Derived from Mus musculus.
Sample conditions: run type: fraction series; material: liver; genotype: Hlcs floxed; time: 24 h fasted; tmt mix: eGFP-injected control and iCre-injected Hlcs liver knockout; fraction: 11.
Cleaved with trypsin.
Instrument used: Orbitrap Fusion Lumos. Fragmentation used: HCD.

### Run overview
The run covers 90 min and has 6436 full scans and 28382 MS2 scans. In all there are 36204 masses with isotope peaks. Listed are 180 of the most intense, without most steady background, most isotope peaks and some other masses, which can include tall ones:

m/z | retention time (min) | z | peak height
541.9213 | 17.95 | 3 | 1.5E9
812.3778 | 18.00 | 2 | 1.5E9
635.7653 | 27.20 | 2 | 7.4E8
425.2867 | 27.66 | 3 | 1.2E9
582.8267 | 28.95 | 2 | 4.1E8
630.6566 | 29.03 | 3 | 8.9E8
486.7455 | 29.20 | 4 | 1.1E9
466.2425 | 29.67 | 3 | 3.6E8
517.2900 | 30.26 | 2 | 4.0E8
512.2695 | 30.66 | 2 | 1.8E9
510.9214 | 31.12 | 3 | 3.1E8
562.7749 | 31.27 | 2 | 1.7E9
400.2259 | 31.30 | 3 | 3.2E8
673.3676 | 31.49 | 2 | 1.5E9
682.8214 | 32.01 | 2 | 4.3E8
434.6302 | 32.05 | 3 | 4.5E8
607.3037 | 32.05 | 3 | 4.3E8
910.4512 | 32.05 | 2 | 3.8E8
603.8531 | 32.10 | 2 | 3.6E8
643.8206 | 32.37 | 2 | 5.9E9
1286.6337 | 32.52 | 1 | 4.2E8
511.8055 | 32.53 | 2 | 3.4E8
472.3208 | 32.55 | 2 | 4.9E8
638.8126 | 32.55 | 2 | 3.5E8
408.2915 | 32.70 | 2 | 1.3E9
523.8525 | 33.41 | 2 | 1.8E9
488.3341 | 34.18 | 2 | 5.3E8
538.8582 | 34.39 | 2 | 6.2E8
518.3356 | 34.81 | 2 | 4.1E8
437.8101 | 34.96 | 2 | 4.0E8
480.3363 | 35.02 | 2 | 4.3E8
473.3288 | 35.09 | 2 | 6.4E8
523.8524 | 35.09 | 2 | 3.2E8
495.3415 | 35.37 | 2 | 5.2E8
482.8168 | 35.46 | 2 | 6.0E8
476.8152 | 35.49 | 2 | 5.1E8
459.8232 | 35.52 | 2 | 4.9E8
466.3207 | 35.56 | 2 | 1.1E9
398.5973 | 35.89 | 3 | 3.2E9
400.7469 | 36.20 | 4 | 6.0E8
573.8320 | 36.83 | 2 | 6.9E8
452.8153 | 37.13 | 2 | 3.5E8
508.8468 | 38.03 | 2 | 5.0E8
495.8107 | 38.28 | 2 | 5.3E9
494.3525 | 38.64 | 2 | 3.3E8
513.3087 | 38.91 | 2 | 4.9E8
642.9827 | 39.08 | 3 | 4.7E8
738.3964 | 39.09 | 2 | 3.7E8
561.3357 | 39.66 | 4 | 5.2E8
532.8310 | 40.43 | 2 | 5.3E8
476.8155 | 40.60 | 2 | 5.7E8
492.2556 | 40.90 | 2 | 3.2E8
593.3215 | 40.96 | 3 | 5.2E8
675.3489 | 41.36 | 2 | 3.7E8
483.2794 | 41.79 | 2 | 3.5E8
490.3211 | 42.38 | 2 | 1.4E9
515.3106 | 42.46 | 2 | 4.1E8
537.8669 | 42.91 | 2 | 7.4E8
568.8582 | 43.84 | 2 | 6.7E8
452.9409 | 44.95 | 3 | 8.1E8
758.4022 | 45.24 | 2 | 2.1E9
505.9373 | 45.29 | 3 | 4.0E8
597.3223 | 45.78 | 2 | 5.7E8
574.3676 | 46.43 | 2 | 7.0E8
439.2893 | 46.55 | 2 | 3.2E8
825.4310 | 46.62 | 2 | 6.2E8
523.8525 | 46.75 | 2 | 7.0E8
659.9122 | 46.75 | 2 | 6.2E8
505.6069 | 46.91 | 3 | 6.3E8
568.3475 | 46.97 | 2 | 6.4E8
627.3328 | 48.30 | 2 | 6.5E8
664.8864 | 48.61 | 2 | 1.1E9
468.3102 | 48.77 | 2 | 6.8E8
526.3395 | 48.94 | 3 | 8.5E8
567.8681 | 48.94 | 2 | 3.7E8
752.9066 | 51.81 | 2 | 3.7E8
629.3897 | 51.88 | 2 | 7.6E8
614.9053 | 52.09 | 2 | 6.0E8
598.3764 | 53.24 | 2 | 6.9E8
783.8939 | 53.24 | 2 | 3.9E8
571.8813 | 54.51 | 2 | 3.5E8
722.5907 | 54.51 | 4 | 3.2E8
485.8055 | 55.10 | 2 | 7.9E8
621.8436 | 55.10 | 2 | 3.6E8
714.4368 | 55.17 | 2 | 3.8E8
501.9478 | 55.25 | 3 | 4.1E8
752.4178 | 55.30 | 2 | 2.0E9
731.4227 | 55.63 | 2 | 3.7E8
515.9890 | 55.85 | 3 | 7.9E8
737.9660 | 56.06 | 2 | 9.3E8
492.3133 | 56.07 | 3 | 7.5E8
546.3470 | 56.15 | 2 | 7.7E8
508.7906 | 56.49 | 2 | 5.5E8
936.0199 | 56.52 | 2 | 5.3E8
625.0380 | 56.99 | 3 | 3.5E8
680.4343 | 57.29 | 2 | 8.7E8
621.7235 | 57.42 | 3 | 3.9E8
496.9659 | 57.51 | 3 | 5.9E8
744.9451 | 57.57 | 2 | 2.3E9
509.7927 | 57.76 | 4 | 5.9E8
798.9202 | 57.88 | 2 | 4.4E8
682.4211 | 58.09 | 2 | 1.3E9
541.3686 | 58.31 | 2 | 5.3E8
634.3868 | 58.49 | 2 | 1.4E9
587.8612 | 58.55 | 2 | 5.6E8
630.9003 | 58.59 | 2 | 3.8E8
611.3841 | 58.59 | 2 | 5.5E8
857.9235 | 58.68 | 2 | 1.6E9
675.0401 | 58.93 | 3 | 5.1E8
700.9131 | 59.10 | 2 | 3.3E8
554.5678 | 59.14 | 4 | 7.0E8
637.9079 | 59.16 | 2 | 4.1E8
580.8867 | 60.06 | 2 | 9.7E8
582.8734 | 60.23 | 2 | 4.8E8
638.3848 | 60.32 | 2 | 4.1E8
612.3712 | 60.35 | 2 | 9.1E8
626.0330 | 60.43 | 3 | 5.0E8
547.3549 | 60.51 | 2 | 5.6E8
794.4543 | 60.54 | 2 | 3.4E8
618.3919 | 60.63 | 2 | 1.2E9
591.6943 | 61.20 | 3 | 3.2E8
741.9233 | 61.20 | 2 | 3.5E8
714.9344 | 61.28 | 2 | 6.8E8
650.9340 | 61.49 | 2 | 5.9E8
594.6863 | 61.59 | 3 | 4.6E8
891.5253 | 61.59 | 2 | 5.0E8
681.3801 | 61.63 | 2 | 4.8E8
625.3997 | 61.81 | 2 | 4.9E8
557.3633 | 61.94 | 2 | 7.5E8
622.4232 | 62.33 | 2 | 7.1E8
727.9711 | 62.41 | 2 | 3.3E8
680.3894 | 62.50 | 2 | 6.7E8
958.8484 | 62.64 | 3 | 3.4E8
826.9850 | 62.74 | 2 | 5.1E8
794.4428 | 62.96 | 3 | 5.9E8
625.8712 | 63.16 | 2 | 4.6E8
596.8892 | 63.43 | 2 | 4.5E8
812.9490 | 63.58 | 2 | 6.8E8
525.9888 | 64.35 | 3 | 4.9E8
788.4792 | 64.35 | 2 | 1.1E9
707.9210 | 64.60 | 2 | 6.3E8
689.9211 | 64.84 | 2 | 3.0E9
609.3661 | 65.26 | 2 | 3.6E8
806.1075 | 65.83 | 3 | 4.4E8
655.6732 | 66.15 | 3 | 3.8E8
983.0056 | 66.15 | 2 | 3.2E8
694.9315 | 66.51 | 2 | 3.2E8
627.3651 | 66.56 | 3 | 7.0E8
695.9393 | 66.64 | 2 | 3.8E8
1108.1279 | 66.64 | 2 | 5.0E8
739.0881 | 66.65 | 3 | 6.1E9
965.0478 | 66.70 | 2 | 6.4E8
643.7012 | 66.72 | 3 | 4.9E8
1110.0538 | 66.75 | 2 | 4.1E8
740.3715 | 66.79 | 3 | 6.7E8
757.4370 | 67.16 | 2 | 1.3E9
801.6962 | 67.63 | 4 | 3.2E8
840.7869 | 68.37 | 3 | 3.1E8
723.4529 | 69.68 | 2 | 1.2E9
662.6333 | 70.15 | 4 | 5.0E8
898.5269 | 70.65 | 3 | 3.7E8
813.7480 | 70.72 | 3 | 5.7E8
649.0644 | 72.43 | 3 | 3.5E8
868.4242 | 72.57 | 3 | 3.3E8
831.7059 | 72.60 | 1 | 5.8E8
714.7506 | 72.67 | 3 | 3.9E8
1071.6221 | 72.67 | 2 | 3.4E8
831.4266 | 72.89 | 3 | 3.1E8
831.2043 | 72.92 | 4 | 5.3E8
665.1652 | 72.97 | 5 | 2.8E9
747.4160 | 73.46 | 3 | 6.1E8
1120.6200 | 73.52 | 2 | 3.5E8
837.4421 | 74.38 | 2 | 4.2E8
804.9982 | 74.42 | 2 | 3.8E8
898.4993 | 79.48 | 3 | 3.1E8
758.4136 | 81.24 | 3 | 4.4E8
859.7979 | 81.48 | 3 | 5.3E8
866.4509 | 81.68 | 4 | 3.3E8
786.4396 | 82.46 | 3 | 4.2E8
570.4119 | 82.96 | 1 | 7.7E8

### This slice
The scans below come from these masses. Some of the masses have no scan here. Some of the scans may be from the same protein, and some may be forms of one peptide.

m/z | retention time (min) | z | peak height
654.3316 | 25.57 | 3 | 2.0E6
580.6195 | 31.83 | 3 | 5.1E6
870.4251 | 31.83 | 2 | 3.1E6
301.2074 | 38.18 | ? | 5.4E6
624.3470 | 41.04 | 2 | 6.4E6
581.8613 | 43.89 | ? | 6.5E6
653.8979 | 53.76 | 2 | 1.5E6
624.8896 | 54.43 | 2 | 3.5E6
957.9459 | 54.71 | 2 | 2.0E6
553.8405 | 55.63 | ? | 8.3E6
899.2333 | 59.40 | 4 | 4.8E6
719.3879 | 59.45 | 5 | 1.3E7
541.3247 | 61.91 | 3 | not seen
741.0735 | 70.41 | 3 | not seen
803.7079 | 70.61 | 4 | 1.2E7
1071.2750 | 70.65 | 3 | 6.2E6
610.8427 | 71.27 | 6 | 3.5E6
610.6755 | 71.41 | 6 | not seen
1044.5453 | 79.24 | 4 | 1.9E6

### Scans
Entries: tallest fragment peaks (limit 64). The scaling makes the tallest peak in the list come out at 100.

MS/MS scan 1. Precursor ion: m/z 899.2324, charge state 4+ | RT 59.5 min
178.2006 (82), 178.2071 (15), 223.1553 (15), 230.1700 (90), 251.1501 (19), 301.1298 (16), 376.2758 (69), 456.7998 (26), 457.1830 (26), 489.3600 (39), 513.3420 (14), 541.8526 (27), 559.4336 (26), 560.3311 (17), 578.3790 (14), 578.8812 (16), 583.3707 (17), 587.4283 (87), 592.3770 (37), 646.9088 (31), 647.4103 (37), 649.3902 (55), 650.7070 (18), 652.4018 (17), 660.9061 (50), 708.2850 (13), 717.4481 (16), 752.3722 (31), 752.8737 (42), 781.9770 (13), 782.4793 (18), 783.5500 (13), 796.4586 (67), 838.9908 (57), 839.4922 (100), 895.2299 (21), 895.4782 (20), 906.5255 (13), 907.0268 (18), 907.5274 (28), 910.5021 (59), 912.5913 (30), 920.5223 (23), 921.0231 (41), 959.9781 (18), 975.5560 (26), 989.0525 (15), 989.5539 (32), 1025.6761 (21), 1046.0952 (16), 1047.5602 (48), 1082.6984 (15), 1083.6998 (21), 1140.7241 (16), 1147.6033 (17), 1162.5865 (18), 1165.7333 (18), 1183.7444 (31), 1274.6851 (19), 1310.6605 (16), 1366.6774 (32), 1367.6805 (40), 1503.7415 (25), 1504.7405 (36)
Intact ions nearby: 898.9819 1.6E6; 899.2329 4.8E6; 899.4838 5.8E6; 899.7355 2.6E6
What it could be:
- [TMT6plex]-K[TMT6plex]PVELGTHLQDYHIHGFDHNFC[Carbamidomethyl]LK[TMT6plex] with an M+1 precursor | 90%
Explained peaks: b11^2 isotope (839.49), tag ion (230.17), b1 (587.43), y1 (376.28), y4 (796.46), y5 (910.50), b11^2 (838.99), y3 (649.39), b8^2 (660.91), y6 (1047.56), y10^2 isotope (752.87), b12^2 isotope (921.02), y9 isotope (1367.68), y2 (489.36), b7^2 (592.38), y10 isotope (1504.74), y9 (1366.68), b13^2 isotope (989.55), y10^2 (752.37), b7 (1183.74), b4 (912.59), b6^2 (541.85), a1 (559.43), int(HGFD) (457.18), b4^2 (456.80), y10 (1503.74), b12^2 (920.52), b6 isotope (1083.70), b5 (1025.68), int(HL) (251.15), y7 (1162.59), b7-H2O (1165.73), b7-H2O^2 (583.37), b9^2 (717.45), int(YH) (301.13), b13^2 (989.05), b6 (1082.70), int(HL-CO) (223.16), b5^2 (513.34), b3 (783.55)

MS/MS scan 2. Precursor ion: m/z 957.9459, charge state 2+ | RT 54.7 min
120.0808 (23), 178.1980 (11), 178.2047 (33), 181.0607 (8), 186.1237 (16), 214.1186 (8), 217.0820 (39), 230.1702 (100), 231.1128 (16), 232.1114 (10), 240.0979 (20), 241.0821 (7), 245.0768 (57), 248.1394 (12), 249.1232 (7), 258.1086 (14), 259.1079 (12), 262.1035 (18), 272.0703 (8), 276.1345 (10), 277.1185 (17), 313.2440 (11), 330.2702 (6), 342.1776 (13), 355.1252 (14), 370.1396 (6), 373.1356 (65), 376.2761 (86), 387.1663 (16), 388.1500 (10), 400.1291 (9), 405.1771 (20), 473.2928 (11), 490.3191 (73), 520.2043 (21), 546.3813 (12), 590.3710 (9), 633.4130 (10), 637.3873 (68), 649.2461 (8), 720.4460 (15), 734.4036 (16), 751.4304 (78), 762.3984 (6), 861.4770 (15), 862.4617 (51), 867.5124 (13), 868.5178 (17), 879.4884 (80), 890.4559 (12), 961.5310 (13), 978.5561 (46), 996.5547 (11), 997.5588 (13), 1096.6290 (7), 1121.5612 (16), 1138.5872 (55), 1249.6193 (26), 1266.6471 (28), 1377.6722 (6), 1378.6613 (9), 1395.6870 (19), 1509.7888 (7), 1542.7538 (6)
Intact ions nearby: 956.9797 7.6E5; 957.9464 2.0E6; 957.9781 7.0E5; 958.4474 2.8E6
What it could be:
- DEQFEQC[Carbamidomethyl]VQNFNK[TMT6plex] | 99%
Explained peaks: tag ion (230.17), y1 (376.28), y5 (879.49), y4 (751.43), y2 (490.32), y3 (637.39), b3 (373.14), b2 (245.08), y7 (1138.59), y5-NH3 (862.46), y6 (978.56), a2 (217.08), y8 (1266.65), y8-NH3 (1249.62), imm(F) (120.08), b4 (520.20), int(EQF) (405.18), int(EQ-H2O) (240.10), y9 (1395.69), int(FE) (277.12), y7-NH3 (1121.56), int(EQF-H2O) (387.17), y4-NH3 (734.40), int(EQ) (258.11), b3-H2O (355.13), int(VQN) (342.18), y6-NH3 (961.53), int(FE-H2O) (259.11), int(QF-CO) (248.14), y2-NH3 (473.29), int(QF) (276.13), y9-NH3 (1378.66), b5 (649.25), int(FE-CO) (249.12), y10 (1542.75), y9-H2O (1377.67)

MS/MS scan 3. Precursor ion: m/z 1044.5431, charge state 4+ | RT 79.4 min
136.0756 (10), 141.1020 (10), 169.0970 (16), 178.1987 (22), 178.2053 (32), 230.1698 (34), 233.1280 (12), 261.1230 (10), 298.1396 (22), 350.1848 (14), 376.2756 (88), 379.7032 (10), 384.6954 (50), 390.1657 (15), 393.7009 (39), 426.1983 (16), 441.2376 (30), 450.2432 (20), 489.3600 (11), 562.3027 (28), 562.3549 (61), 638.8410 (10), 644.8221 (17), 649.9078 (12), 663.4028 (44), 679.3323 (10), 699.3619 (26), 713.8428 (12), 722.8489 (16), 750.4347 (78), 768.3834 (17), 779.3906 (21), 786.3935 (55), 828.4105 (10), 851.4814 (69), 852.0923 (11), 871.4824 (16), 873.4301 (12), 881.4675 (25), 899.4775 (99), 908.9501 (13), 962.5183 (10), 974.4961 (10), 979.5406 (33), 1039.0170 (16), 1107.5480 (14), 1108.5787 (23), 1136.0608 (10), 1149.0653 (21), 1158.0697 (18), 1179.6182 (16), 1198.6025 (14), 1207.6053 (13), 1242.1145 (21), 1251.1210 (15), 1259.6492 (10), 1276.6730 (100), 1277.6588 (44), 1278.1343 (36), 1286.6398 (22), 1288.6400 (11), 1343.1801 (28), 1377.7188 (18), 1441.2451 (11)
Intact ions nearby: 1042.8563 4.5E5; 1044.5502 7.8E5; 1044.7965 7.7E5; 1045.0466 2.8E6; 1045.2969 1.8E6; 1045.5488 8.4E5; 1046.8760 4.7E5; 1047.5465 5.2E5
What it could be:
- [TMT6plex]-GSTSHSLPYESSISTALEHTVSALLTPAEQTSTWK[TMT6plex] | 99%
Explained peaks: y9 (1276.67), b7 (899.48), y1 (376.28), y4 (750.43), y5 (851.48), y2 (562.35), b6 (786.39), b6-H2O^2 (384.70), y3 (663.40), b6^2 (393.70), tag ion (230.17), y6 (979.54), b7-H2O^2 (441.24), b24^2 (1343.18), b4 (562.30), b5 (699.36), y7 (1108.58), int(PAE) (298.14), b23^2 (1286.64), b13-H2O^2 (779.39), b20-H2O^2 (1149.07), b22-H2O^2 (1242.11), b7^2 (450.24), b20^2 (1158.07), y10 (1377.72), b10^2 (644.82), b6-H2O (768.38), y8 (1179.62), b18^2 (1039.02), b12-H2O^2 (722.85), int(PAEQ) (426.20), a7 (871.48), int(PA) (169.10), int(PYE) (390.17), b22^2 (1251.12), b19^2 (1107.55), b5^2 (350.18), b21-H2O^2 (1198.60), b21^2 (1207.61), b16-H2O^2 (908.95), b15-H2O^2 (873.43), int(PY-CO) (233.13), b10 (1288.64), b26-H2O^2 (1441.25), y6-NH3 (962.52), y9^2 (638.84), b11-H2O^2 (679.33), b17^2 (974.50), int(PA-CO) (141.10), int(PY) (261.12), y9-NH3 (1259.65), imm(Y) (136.08)

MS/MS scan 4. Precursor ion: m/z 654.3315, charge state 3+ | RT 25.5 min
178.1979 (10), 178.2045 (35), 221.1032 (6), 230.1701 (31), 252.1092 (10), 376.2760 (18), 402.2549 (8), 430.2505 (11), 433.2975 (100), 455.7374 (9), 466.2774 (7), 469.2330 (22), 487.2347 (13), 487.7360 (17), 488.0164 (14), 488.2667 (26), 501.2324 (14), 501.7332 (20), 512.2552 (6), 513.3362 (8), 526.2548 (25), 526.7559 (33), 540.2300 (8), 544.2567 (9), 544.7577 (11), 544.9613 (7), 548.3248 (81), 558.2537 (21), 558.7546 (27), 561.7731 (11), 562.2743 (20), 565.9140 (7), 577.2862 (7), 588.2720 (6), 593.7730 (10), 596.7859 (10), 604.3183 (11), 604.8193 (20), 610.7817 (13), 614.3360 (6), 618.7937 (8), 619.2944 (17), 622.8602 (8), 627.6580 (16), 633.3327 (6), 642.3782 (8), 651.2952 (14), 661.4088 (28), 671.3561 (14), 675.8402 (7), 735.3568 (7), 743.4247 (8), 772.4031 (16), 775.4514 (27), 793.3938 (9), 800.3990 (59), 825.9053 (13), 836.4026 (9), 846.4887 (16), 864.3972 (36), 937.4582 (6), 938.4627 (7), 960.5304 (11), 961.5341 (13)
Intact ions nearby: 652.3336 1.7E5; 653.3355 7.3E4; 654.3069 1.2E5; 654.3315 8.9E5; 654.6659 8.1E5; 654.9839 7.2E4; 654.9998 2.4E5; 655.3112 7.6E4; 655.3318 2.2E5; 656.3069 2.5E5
What it could be:
- [TMT6plex]-AEM[Oxidation]TGEHNANLN[Deamidated]GK[TMT6plex] | 99%
Explained peaks: y2 (433.30), y3 (548.32), b6-CH4SO (800.40), b6 (864.40), tag ion (230.17), y4 (661.41), b8^2 isotope (558.75), y5 (775.45), b8^2 (558.25), y9-H2O^2 (604.82), y1 (376.28), y6 (846.49), b7^2 (501.23), b5-CH4SO (671.36), y7 isotope (961.53), y7 (960.53), b2 (430.25), b9^2 (593.77), a6 (836.40), a2 (402.25), b5 (735.36), b3 (577.29), b7-CH4SO isotope (938.46), b7-CH4SO (937.46), b4-CH4SO (614.34)

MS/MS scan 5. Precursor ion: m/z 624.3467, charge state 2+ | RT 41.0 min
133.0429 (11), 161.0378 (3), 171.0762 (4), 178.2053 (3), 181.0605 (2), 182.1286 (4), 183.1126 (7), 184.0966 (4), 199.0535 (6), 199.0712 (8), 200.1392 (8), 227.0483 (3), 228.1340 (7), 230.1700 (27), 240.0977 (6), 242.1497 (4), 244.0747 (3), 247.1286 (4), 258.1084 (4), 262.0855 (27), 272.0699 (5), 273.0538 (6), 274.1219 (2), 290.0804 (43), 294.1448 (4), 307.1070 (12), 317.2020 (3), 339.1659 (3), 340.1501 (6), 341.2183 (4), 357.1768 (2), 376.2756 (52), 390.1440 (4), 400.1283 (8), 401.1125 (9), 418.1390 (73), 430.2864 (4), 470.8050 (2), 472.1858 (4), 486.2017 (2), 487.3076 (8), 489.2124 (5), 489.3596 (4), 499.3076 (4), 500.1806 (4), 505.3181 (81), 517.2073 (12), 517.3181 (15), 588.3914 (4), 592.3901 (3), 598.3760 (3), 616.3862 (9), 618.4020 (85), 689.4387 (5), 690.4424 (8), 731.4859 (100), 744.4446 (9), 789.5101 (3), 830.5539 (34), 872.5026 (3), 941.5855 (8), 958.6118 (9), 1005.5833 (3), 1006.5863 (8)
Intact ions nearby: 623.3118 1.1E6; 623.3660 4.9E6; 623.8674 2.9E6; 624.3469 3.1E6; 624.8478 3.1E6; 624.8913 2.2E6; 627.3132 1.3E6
What it could be:
- C[Carbamidomethyl]EQVLIEK[TMT6plex] | 99%
Explained peaks: y4 (731.49), y3 (618.40), y2 (505.32), b3 (418.14), y1 (376.28), b2 (290.08), y5 (830.55), tag ion (230.17), a2 (262.09), b4 (517.21), a1 (133.04), y6 (958.61), b3-NH3 (401.11), y2-H2O (487.31), y6-NH3 (941.59), b3-H2O (400.13), int(QV-CO) (200.14), int(QV) (228.13), int(EQ-H2O) (240.10), a4 (489.21), b2-H2O (272.07), int(EQ) (258.11), int(QVL) (341.22), a3 (390.14), b4-NH3 (500.18), int(EQV-H2O) (339.17), y6-H2O^2 (470.81), int(EQV) (357.18)

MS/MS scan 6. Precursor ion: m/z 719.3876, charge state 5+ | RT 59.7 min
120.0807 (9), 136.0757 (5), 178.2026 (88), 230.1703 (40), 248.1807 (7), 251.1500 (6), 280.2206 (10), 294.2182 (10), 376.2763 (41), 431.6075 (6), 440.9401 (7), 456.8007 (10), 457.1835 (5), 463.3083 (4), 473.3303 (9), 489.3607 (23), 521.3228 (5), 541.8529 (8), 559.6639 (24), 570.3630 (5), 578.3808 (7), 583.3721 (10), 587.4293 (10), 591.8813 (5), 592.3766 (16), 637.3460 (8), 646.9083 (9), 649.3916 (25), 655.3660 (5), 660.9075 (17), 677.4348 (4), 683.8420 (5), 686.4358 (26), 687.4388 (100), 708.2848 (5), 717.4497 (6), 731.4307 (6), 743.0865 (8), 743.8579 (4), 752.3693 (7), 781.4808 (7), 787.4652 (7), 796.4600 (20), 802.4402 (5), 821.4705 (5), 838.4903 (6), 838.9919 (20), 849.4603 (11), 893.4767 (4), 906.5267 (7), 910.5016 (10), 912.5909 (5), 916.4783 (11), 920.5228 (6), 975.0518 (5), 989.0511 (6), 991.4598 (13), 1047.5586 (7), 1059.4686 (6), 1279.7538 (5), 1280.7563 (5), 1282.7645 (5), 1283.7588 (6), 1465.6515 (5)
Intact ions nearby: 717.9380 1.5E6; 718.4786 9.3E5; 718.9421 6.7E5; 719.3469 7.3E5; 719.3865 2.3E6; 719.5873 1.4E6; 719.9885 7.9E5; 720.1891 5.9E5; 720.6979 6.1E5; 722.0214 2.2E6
What it could be:
- [TMT6plex]-K[TMT6plex]PVELGTHLQDYHIHGFDHNFC[Carbamidomethyl]LK[TMT6plex] | 99%
Explained peaks: y1 (376.28), tag ion (230.17), y3 (649.39), b11^3 (559.66), y2 (489.36), y4 (796.46), b11^2 (838.99), b8^2 (660.91), b7^2 (592.38), b18^3 (849.46), b1^2 (294.22), b1 (587.43), y5 (910.50), b4^2 (456.80), b7-H2O^2 (583.37), imm(F) (120.08), b15^3 (743.09), b6^2 (541.85), y10^2 (752.37), b8^3 (440.94), y6 (1047.56), b10^2 (781.48), b9^2 (717.45), int(HL) (251.15), b12^2 (920.52), b13^2 (989.05), b4 (912.59), int(HGFD) (457.18), b10^3 (521.32), imm(Y) (136.08), y9^2 (683.84), y5-NH3 (893.48), y10-NH3^2 (743.86)

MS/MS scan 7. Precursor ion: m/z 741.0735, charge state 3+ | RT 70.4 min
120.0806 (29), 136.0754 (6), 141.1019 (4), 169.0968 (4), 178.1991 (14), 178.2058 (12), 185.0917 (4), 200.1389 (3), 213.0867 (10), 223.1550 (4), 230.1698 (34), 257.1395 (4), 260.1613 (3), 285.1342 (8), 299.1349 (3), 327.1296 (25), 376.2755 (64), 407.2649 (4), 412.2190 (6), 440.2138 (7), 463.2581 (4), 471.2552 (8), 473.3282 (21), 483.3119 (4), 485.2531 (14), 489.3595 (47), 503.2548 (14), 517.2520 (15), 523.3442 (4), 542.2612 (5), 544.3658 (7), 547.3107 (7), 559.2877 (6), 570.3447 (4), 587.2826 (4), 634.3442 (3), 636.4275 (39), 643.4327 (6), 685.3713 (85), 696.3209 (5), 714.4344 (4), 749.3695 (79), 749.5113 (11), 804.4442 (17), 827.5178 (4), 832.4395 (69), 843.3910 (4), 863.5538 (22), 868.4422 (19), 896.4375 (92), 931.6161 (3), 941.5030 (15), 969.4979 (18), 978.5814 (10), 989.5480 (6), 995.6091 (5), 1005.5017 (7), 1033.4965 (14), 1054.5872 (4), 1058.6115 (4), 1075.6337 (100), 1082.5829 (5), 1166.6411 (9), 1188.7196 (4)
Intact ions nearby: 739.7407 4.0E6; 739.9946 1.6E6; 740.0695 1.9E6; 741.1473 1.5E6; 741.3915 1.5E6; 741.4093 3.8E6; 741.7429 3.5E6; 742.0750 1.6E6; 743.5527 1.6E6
What it could be:
- [TMT6plex]-M[Oxidation]GLSDFHIPDNLFLK[TMT6plex] | 99%
Explained peaks: y7 (1075.63), b6 (896.44), b5-CH4SO (685.37), b5 (749.37), b6-CH4SO (832.44), y1 (376.28), y2 (489.36), y3 (636.43), tag ion (230.17), imm(F) (120.08), int(PDN) (327.13), y5 (863.55), a6 (868.44), b7-CH4SO (969.50), b7^2 (517.25), b7 (1033.50), y4 (749.51), y6 (978.58), int(PD) (213.09), int(FH) (285.13), a7 (1005.50), int(IPDN) (440.21), b3 (547.31), b8-CH4SO (1082.58), int(PDNLF) (587.28), b4-CH4SO (570.34), y7-NH3 (1058.61), y8 (1188.72), int(PD-CO) (185.09), int(FH-CO) (257.14), b3-CH4SO (483.31), b4 (634.34)

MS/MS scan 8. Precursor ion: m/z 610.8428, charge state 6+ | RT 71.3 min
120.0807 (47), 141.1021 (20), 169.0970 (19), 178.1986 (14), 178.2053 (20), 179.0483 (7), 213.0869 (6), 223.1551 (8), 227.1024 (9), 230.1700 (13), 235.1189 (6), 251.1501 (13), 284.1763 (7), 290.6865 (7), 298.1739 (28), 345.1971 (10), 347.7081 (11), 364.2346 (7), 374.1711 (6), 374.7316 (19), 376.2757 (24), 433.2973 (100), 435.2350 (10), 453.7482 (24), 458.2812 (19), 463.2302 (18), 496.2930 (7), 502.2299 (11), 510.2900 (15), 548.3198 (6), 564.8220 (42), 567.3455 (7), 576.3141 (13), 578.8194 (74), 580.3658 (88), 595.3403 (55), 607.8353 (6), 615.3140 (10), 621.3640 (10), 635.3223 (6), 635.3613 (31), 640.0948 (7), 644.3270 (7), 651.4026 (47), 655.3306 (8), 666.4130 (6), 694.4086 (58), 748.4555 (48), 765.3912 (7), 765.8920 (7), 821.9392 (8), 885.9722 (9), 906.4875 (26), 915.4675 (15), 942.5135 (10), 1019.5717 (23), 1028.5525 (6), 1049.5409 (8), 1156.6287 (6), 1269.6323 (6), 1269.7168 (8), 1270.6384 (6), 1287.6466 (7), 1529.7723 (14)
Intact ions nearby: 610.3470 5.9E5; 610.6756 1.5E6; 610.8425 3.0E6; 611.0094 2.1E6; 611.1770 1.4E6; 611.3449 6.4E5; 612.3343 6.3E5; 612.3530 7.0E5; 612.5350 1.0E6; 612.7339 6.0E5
What it could be:
- [TMT6plex]-DLHVPDLHIPEFQLPHLSHTIEIPAFGK[TMT6plex] with an M+1 precursor | 99%
Explained peaks: y2 (433.30), y3 (580.37), b8^2 (578.82), b4 (694.41), b3 (595.34), y5 (748.46), imm(F) (120.08), y4 (651.40), b9^2 (635.36), b3^2 (298.17), b6 (906.49), y1 (376.28), b6^2 (453.75), b7 (1019.57), int(PA-CO) (141.10), y5^2 (374.73), b2 (458.28), int(PA) (169.10), int(PDLH) (463.23), b7^2 (510.29), tag ion (230.17), int(PDLHI) (576.31), int(LH) (251.15), int(PEFQ) (502.23), b4^2 (347.71), int(PHLS) (435.24), b14^2 (942.51), b1 (345.20), int(PEFQL) (615.31), int(PE) (227.10), b13^2 (885.97), int(LH-CO) (223.16), b12^2 (821.94), b9 (1269.72), int(LHI) (364.23), y3^2 (290.69), a3 (567.35), a4 (666.41), int(PH) (235.12), b8 (1156.63), int(PEF) (374.17), int(PD) (213.09), parent-NH3^6 (607.84)

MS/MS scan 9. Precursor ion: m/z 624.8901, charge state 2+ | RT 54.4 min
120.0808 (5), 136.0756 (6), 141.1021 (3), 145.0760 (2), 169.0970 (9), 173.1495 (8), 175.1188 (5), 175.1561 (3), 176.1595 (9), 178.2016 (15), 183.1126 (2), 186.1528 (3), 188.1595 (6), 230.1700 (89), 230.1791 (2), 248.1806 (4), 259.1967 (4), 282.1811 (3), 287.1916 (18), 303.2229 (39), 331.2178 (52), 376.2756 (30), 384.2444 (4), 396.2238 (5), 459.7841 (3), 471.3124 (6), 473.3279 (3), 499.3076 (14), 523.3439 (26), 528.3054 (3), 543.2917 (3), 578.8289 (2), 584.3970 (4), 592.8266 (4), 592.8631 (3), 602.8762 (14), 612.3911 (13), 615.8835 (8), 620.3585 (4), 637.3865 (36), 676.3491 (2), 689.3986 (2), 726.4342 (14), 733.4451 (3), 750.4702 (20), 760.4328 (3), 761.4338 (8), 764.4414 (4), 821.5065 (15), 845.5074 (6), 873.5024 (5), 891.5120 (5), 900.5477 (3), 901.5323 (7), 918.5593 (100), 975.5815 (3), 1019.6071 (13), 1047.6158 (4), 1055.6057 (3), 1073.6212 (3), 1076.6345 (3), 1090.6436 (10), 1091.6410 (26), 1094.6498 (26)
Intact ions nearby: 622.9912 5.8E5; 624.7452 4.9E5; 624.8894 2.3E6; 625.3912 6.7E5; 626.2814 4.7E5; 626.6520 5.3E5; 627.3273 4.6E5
What it could be:
- [TMT6plex]-TPALNFK[TMT6plex] | 99%
Explained peaks: y6 (918.56), tag ion (230.17), b1 (331.22), a1 (303.22), y3 (637.39), y1 (376.28), y2 (523.34), y4 (750.47), y5 (821.51), b5 (726.43), b3 (499.31), b4 (612.39), int(PA) (169.10), parent-H2O^2 (615.88), y6-NH3 (901.53), a3 (471.31), a6 (845.51), int(PALN) (396.22), imm(F) (120.08), b6 (873.50), a4 (584.40), y3-NH3 (620.36), int(PAL) (282.18), int(PA-CO) (141.10), y6^2 (459.78), y4-NH3 (733.45), int(PALNF) (543.29)

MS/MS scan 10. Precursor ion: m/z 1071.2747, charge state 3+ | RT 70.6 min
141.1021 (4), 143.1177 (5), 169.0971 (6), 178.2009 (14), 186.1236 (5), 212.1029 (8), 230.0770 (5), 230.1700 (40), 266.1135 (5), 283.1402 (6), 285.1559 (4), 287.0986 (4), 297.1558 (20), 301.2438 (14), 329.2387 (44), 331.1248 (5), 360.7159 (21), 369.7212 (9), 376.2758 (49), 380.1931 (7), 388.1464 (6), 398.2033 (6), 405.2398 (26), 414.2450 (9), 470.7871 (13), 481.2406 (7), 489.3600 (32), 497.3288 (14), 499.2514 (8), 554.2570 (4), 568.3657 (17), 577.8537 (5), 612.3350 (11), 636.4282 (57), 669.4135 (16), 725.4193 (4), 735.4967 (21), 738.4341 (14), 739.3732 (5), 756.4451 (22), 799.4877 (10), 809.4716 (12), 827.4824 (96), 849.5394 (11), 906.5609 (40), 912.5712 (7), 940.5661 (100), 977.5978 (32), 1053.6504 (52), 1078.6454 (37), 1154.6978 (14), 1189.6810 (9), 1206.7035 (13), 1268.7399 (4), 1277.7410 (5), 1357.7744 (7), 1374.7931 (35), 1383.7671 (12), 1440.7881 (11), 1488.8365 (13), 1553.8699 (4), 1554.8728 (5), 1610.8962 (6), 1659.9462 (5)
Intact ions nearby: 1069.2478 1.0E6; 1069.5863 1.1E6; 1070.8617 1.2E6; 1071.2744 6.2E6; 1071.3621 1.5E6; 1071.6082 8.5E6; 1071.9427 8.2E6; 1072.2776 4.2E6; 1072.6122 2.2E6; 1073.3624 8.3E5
What it could be:
- [TMT6plex]-VPAATSAIITNDGIGINPAQTAGNVFLK[TMT6plex] | 99%
Explained peaks: b8 (940.57), b7 (827.48), y3 (636.43), b9 (1053.65), y1 (376.28), b1 (329.24), tag ion (230.17), y6 (906.56), y8 (1078.65), y11 (1374.79), y7 (977.60), y2 (489.36), b6 (756.45), y4 (735.50), int(PAQ) (297.16), b4 (568.37), b5 (669.41), b3 (497.33), a1 (301.24), b10 (1154.70), b6-H2O (738.43), y12 (1488.84), y9 (1206.70), b7-H2O (809.47), b12 (1383.77), b13 (1440.79), y5 (849.54), a7 (799.49), y9-NH3 (1189.68), int(PAATSA) (499.25), int(NP) (212.10), y11-NH3 (1357.77), a8 (912.57), int(PA) (169.10), int(TNDG) (388.15), int(NPA) (283.14), b15 (1610.90), int(PAQT) (398.20), int(ND) (230.08), int(TND) (331.12), y10 (1277.74), b14 isotope (1554.87), int(NDG) (287.10), b11 (1268.74), b14 (1553.87), int(PA-CO) (141.10), int(GIN) (285.16)

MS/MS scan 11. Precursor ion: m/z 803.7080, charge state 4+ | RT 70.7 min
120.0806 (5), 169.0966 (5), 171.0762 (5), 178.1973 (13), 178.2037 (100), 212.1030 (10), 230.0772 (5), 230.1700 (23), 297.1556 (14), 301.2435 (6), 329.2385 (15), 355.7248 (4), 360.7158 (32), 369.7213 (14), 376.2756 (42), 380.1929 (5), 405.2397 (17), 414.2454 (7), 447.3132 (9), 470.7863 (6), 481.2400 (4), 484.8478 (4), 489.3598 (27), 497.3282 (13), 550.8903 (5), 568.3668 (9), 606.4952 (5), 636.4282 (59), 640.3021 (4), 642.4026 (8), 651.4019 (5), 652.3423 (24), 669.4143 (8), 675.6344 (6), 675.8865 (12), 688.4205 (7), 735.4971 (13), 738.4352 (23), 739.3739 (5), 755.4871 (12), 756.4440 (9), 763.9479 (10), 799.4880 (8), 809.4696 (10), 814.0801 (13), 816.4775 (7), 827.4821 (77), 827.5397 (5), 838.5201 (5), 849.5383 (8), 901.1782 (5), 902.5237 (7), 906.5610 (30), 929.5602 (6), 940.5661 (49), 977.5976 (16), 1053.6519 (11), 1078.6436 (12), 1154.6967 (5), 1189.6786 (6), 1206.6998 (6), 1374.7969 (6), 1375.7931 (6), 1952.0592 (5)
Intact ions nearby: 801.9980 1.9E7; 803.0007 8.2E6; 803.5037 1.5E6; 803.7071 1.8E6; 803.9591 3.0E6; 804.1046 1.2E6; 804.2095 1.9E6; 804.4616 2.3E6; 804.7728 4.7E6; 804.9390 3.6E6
Same neutral mass as scan 10, in a different charge state and at about the same time. Recurring here: scan 10's y3, y4, y5, y6, y7, y8, y9 and y11.
What it could be:
- [TMT6plex]-VPAATSAIITNDGIGINPAQTAGNVFLK[TMT6plex] | 99%
Explained peaks: b7 (827.48), y3 (636.43), b8 (940.57), y1 (376.28), y6 (906.56), y2 (489.36), tag ion (230.17), b6-H2O (738.44), y7 (977.60), b1 (329.24), int(PAQ) (297.16), y4 (735.50), b3 (497.33), y8 (1078.64), b9 (1053.65), b7-H2O (809.47), int(NP) (212.10), b4 (568.37), b6 (756.44), b5 (669.41), y5 (849.54), a7 (799.49), a1 (301.24), y11 isotope (1375.79), y9-NH3 (1189.68), y9 (1206.70), y11 (1374.80), b5-H2O (651.40), int(ND) (230.08), b10 (1154.70), imm(F) (120.08), int(PA) (169.10)

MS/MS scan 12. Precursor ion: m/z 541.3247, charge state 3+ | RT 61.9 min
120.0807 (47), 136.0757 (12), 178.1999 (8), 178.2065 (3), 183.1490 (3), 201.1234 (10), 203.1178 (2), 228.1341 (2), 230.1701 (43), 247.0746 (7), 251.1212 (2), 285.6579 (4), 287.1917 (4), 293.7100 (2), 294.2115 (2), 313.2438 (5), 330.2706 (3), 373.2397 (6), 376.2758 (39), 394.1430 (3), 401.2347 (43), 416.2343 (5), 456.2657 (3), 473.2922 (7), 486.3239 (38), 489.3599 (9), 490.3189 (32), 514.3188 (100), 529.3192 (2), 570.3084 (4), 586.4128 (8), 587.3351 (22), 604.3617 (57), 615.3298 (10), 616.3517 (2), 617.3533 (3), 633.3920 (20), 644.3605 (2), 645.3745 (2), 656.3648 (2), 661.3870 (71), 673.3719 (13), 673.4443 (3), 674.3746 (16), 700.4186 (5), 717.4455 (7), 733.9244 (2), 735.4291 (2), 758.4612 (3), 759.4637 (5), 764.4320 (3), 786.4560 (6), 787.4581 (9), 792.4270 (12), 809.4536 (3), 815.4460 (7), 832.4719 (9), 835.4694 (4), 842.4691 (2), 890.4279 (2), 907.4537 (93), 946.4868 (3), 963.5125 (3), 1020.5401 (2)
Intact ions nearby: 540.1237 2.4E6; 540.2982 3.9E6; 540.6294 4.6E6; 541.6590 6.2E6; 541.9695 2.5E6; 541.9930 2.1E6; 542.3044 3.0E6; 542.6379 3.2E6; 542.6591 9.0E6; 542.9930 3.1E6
What it could be:
- [TMT6plex]-ADLSGLYSPIK[TMT6plex] | 99%
Explained peaks: y10^2 (661.39), tag ion (230.17), y1 (376.28), b5 (673.37), imm(Y) (136.08), y2 (489.36), y3 (586.41), b6 (786.46), b2 (416.23), a6 (758.46), y4 (673.44), b4 (616.35), b3 (529.32), y3^2 (293.71), a5 (645.37)
Likely interfering peptide: [TMT6plex]-GNLFMDINNK[TMT6plex], charge 3, m/z 541.97; its peaks: b2 (401.23), y2 (490.32), b3 (514.32), y3 (604.36), y4 (717.45), b5 (792.43), y5 (832.47), b6 (907.45), y6 (963.51), b7 (1020.54)

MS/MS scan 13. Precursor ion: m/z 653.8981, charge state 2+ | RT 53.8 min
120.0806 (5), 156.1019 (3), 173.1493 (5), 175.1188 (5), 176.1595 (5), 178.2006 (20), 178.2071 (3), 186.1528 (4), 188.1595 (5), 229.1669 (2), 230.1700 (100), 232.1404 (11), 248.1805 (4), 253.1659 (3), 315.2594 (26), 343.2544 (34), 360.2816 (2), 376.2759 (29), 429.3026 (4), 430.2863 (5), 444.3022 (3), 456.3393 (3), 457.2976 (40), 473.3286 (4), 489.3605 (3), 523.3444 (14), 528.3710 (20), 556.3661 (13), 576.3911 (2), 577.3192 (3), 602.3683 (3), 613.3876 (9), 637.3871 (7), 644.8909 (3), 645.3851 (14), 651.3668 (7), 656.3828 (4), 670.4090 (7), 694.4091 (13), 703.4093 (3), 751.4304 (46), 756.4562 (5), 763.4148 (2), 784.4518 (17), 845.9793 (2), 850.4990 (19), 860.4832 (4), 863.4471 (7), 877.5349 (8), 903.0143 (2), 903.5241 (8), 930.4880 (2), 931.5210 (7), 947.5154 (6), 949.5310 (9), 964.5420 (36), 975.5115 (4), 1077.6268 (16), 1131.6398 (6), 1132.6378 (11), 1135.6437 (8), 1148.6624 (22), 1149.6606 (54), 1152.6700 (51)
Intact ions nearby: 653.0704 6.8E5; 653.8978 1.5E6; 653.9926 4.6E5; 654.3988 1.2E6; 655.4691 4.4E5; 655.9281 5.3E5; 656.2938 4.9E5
What it could be:
- [TMT6plex]-LNVGGNFK[TMT6plex] | 99%
Explained peaks: tag ion (230.17), y5 (751.43), b2 (457.30), y7 (964.54), b1 (343.25), y1 (376.28), a1 (315.26), a3 (528.37), y6 (850.50), b6 (784.45), parent-NH3^2 (645.39), y2 (523.34), y4 (694.41), b3 (556.37), b4 (613.39), a7 (903.52), b5 (670.41), b7 (931.52), y3 (637.39), y7-NH3 (947.52), imm(F) (120.08), a6 (756.46), a2 (429.30), parent-H2O^2 (644.89)

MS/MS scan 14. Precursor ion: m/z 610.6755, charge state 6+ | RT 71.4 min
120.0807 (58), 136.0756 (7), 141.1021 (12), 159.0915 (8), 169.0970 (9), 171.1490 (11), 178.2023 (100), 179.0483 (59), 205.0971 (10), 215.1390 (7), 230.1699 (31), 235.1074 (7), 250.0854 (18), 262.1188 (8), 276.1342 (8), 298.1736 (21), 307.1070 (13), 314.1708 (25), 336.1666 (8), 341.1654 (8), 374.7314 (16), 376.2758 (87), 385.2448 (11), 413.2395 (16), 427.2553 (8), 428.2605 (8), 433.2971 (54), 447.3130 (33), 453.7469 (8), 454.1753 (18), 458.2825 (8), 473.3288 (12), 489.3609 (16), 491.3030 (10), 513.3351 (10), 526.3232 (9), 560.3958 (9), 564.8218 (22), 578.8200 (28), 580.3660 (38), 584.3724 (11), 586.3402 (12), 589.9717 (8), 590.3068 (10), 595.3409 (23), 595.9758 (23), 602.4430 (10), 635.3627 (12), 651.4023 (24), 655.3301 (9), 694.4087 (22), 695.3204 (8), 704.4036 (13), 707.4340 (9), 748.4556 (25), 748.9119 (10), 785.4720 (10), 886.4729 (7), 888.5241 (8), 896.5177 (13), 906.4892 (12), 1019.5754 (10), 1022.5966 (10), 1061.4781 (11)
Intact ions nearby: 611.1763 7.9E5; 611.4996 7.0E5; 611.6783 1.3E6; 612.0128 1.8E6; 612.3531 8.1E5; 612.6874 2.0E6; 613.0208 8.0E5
What it could be:
- [TMT6plex]-DLHVPDLHIPEFQLPHLSHTIEIPAFGK[TMT6plex] | 90%
Explained peaks: y1 (376.28), imm(F) (120.08), y2 (433.30), y3 (580.37), tag ion (230.17), b8^2 (578.82), y5 (748.46), y4 (651.40), b3 (595.34), b4 (694.41), b3^2 (298.17), y5^2 (374.73), b6 (906.49), b9^2 (635.36), b7 (1019.58), b6^2 (453.75), int(AFG) (276.13), b2 (458.28)

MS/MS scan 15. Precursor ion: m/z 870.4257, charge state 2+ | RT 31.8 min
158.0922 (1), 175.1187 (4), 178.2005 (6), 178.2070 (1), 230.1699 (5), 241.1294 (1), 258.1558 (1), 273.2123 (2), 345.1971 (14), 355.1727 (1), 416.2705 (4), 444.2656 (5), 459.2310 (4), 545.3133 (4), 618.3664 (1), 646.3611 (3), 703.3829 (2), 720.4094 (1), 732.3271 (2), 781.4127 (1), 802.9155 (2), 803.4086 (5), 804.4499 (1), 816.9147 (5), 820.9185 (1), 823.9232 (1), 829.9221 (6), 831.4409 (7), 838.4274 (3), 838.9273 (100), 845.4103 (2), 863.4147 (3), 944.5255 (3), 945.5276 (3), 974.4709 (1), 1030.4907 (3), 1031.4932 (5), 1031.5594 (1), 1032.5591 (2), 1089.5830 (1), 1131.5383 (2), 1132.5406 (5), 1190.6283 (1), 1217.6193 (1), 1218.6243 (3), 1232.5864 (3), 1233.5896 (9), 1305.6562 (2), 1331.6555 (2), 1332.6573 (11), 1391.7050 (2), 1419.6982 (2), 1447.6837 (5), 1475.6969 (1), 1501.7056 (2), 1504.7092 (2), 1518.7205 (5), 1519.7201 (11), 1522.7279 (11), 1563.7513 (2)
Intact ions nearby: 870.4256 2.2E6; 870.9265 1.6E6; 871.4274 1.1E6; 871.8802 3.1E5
What it could be:
- [TMT6plex]-DVTTGQLSGESNM[Oxidation]R | 99%
Explained peaks: b1 (345.20), b6 (831.44), b2 (444.27), tag ion (230.17), b3 (545.31), y4-CH4SO (459.23), a2 (416.27), y1 (175.12), y10-CH4SO (1030.49), y12-CH4SO (1232.59), b4 (646.36), parent-CH4SO^2 (838.43), b7 (944.53), b5 (703.38), y7-CH4SO (732.33), y11-CH4SO (1131.54), y13-CH4SO (1331.66), y8-CH4SO (845.41), b10 (1217.62), b8 (1031.56), a4 (618.37), y1-NH3 (158.09), y2-CH4SO (258.16)

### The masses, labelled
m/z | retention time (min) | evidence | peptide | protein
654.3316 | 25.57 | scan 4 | [TMT6plex]-AEM[Oxidation]TGEHNANLN[Deamidated]GK[TMT6plex] | Apob
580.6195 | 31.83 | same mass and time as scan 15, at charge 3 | [TMT6plex]-DVTTGQLSGESNM[Oxidation]R | Apob
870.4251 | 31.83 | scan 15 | [TMT6plex]-DVTTGQLSGESNM[Oxidation]R | Apob
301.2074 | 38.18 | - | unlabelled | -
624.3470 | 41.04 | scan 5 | C[Carbamidomethyl]EQVLIEK[TMT6plex] | Cul1
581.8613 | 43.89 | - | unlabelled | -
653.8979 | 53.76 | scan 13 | [TMT6plex]-LNVGGNFK[TMT6plex] | Apob
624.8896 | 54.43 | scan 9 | [TMT6plex]-TPALNFK[TMT6plex] | Apob
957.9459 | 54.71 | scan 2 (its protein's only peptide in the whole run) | DEQFEQC[Carbamidomethyl]VQNFNK[TMT6plex] | Bin1 (rests on one peptide)
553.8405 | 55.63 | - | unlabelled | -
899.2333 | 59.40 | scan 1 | [TMT6plex]-K[TMT6plex]PVELGTHLQDYHIHGFDHNFC[Carbamidomethyl]LK[TMT6plex] with an M+1 precursor | Galm
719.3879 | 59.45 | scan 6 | [TMT6plex]-K[TMT6plex]PVELGTHLQDYHIHGFDHNFC[Carbamidomethyl]LK[TMT6plex] | Galm
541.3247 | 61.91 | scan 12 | [TMT6plex]-ADLSGLYSPIK[TMT6plex] | Apob
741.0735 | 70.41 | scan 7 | [TMT6plex]-M[Oxidation]GLSDFHIPDNLFLK[TMT6plex] | Apob
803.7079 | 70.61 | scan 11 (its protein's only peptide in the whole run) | [TMT6plex]-VPAATSAIITNDGIGINPAQTAGNVFLK[TMT6plex] | Ufm1 (rests on one peptide)
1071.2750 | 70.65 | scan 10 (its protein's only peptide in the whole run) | [TMT6plex]-VPAATSAIITNDGIGINPAQTAGNVFLK[TMT6plex] | Ufm1 (rests on one peptide)
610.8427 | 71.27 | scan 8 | [TMT6plex]-DLHVPDLHIPEFQLPHLSHTIEIPAFGK[TMT6plex] with an M+1 precursor | Apob
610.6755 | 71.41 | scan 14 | [TMT6plex]-DLHVPDLHIPEFQLPHLSHTIEIPAFGK[TMT6plex] | Apob
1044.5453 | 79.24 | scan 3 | [TMT6plex]-GSTSHSLPYESSISTALEHTVSALLTPAEQTSTWK[TMT6plex] | Apob

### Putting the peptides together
- Scans 3, 4, 7, 8, 9, 12, 13, 14 and 15: 8 peptides of Apolipoprotein B-100 (Apob, E9Q414). These scans cover residues 1266-1280, 1318-1324, 1508-1521, 1821-1828, 1949-1983, 2014-2024, 2724-2751 and 3009-3022 of its 4505 residues.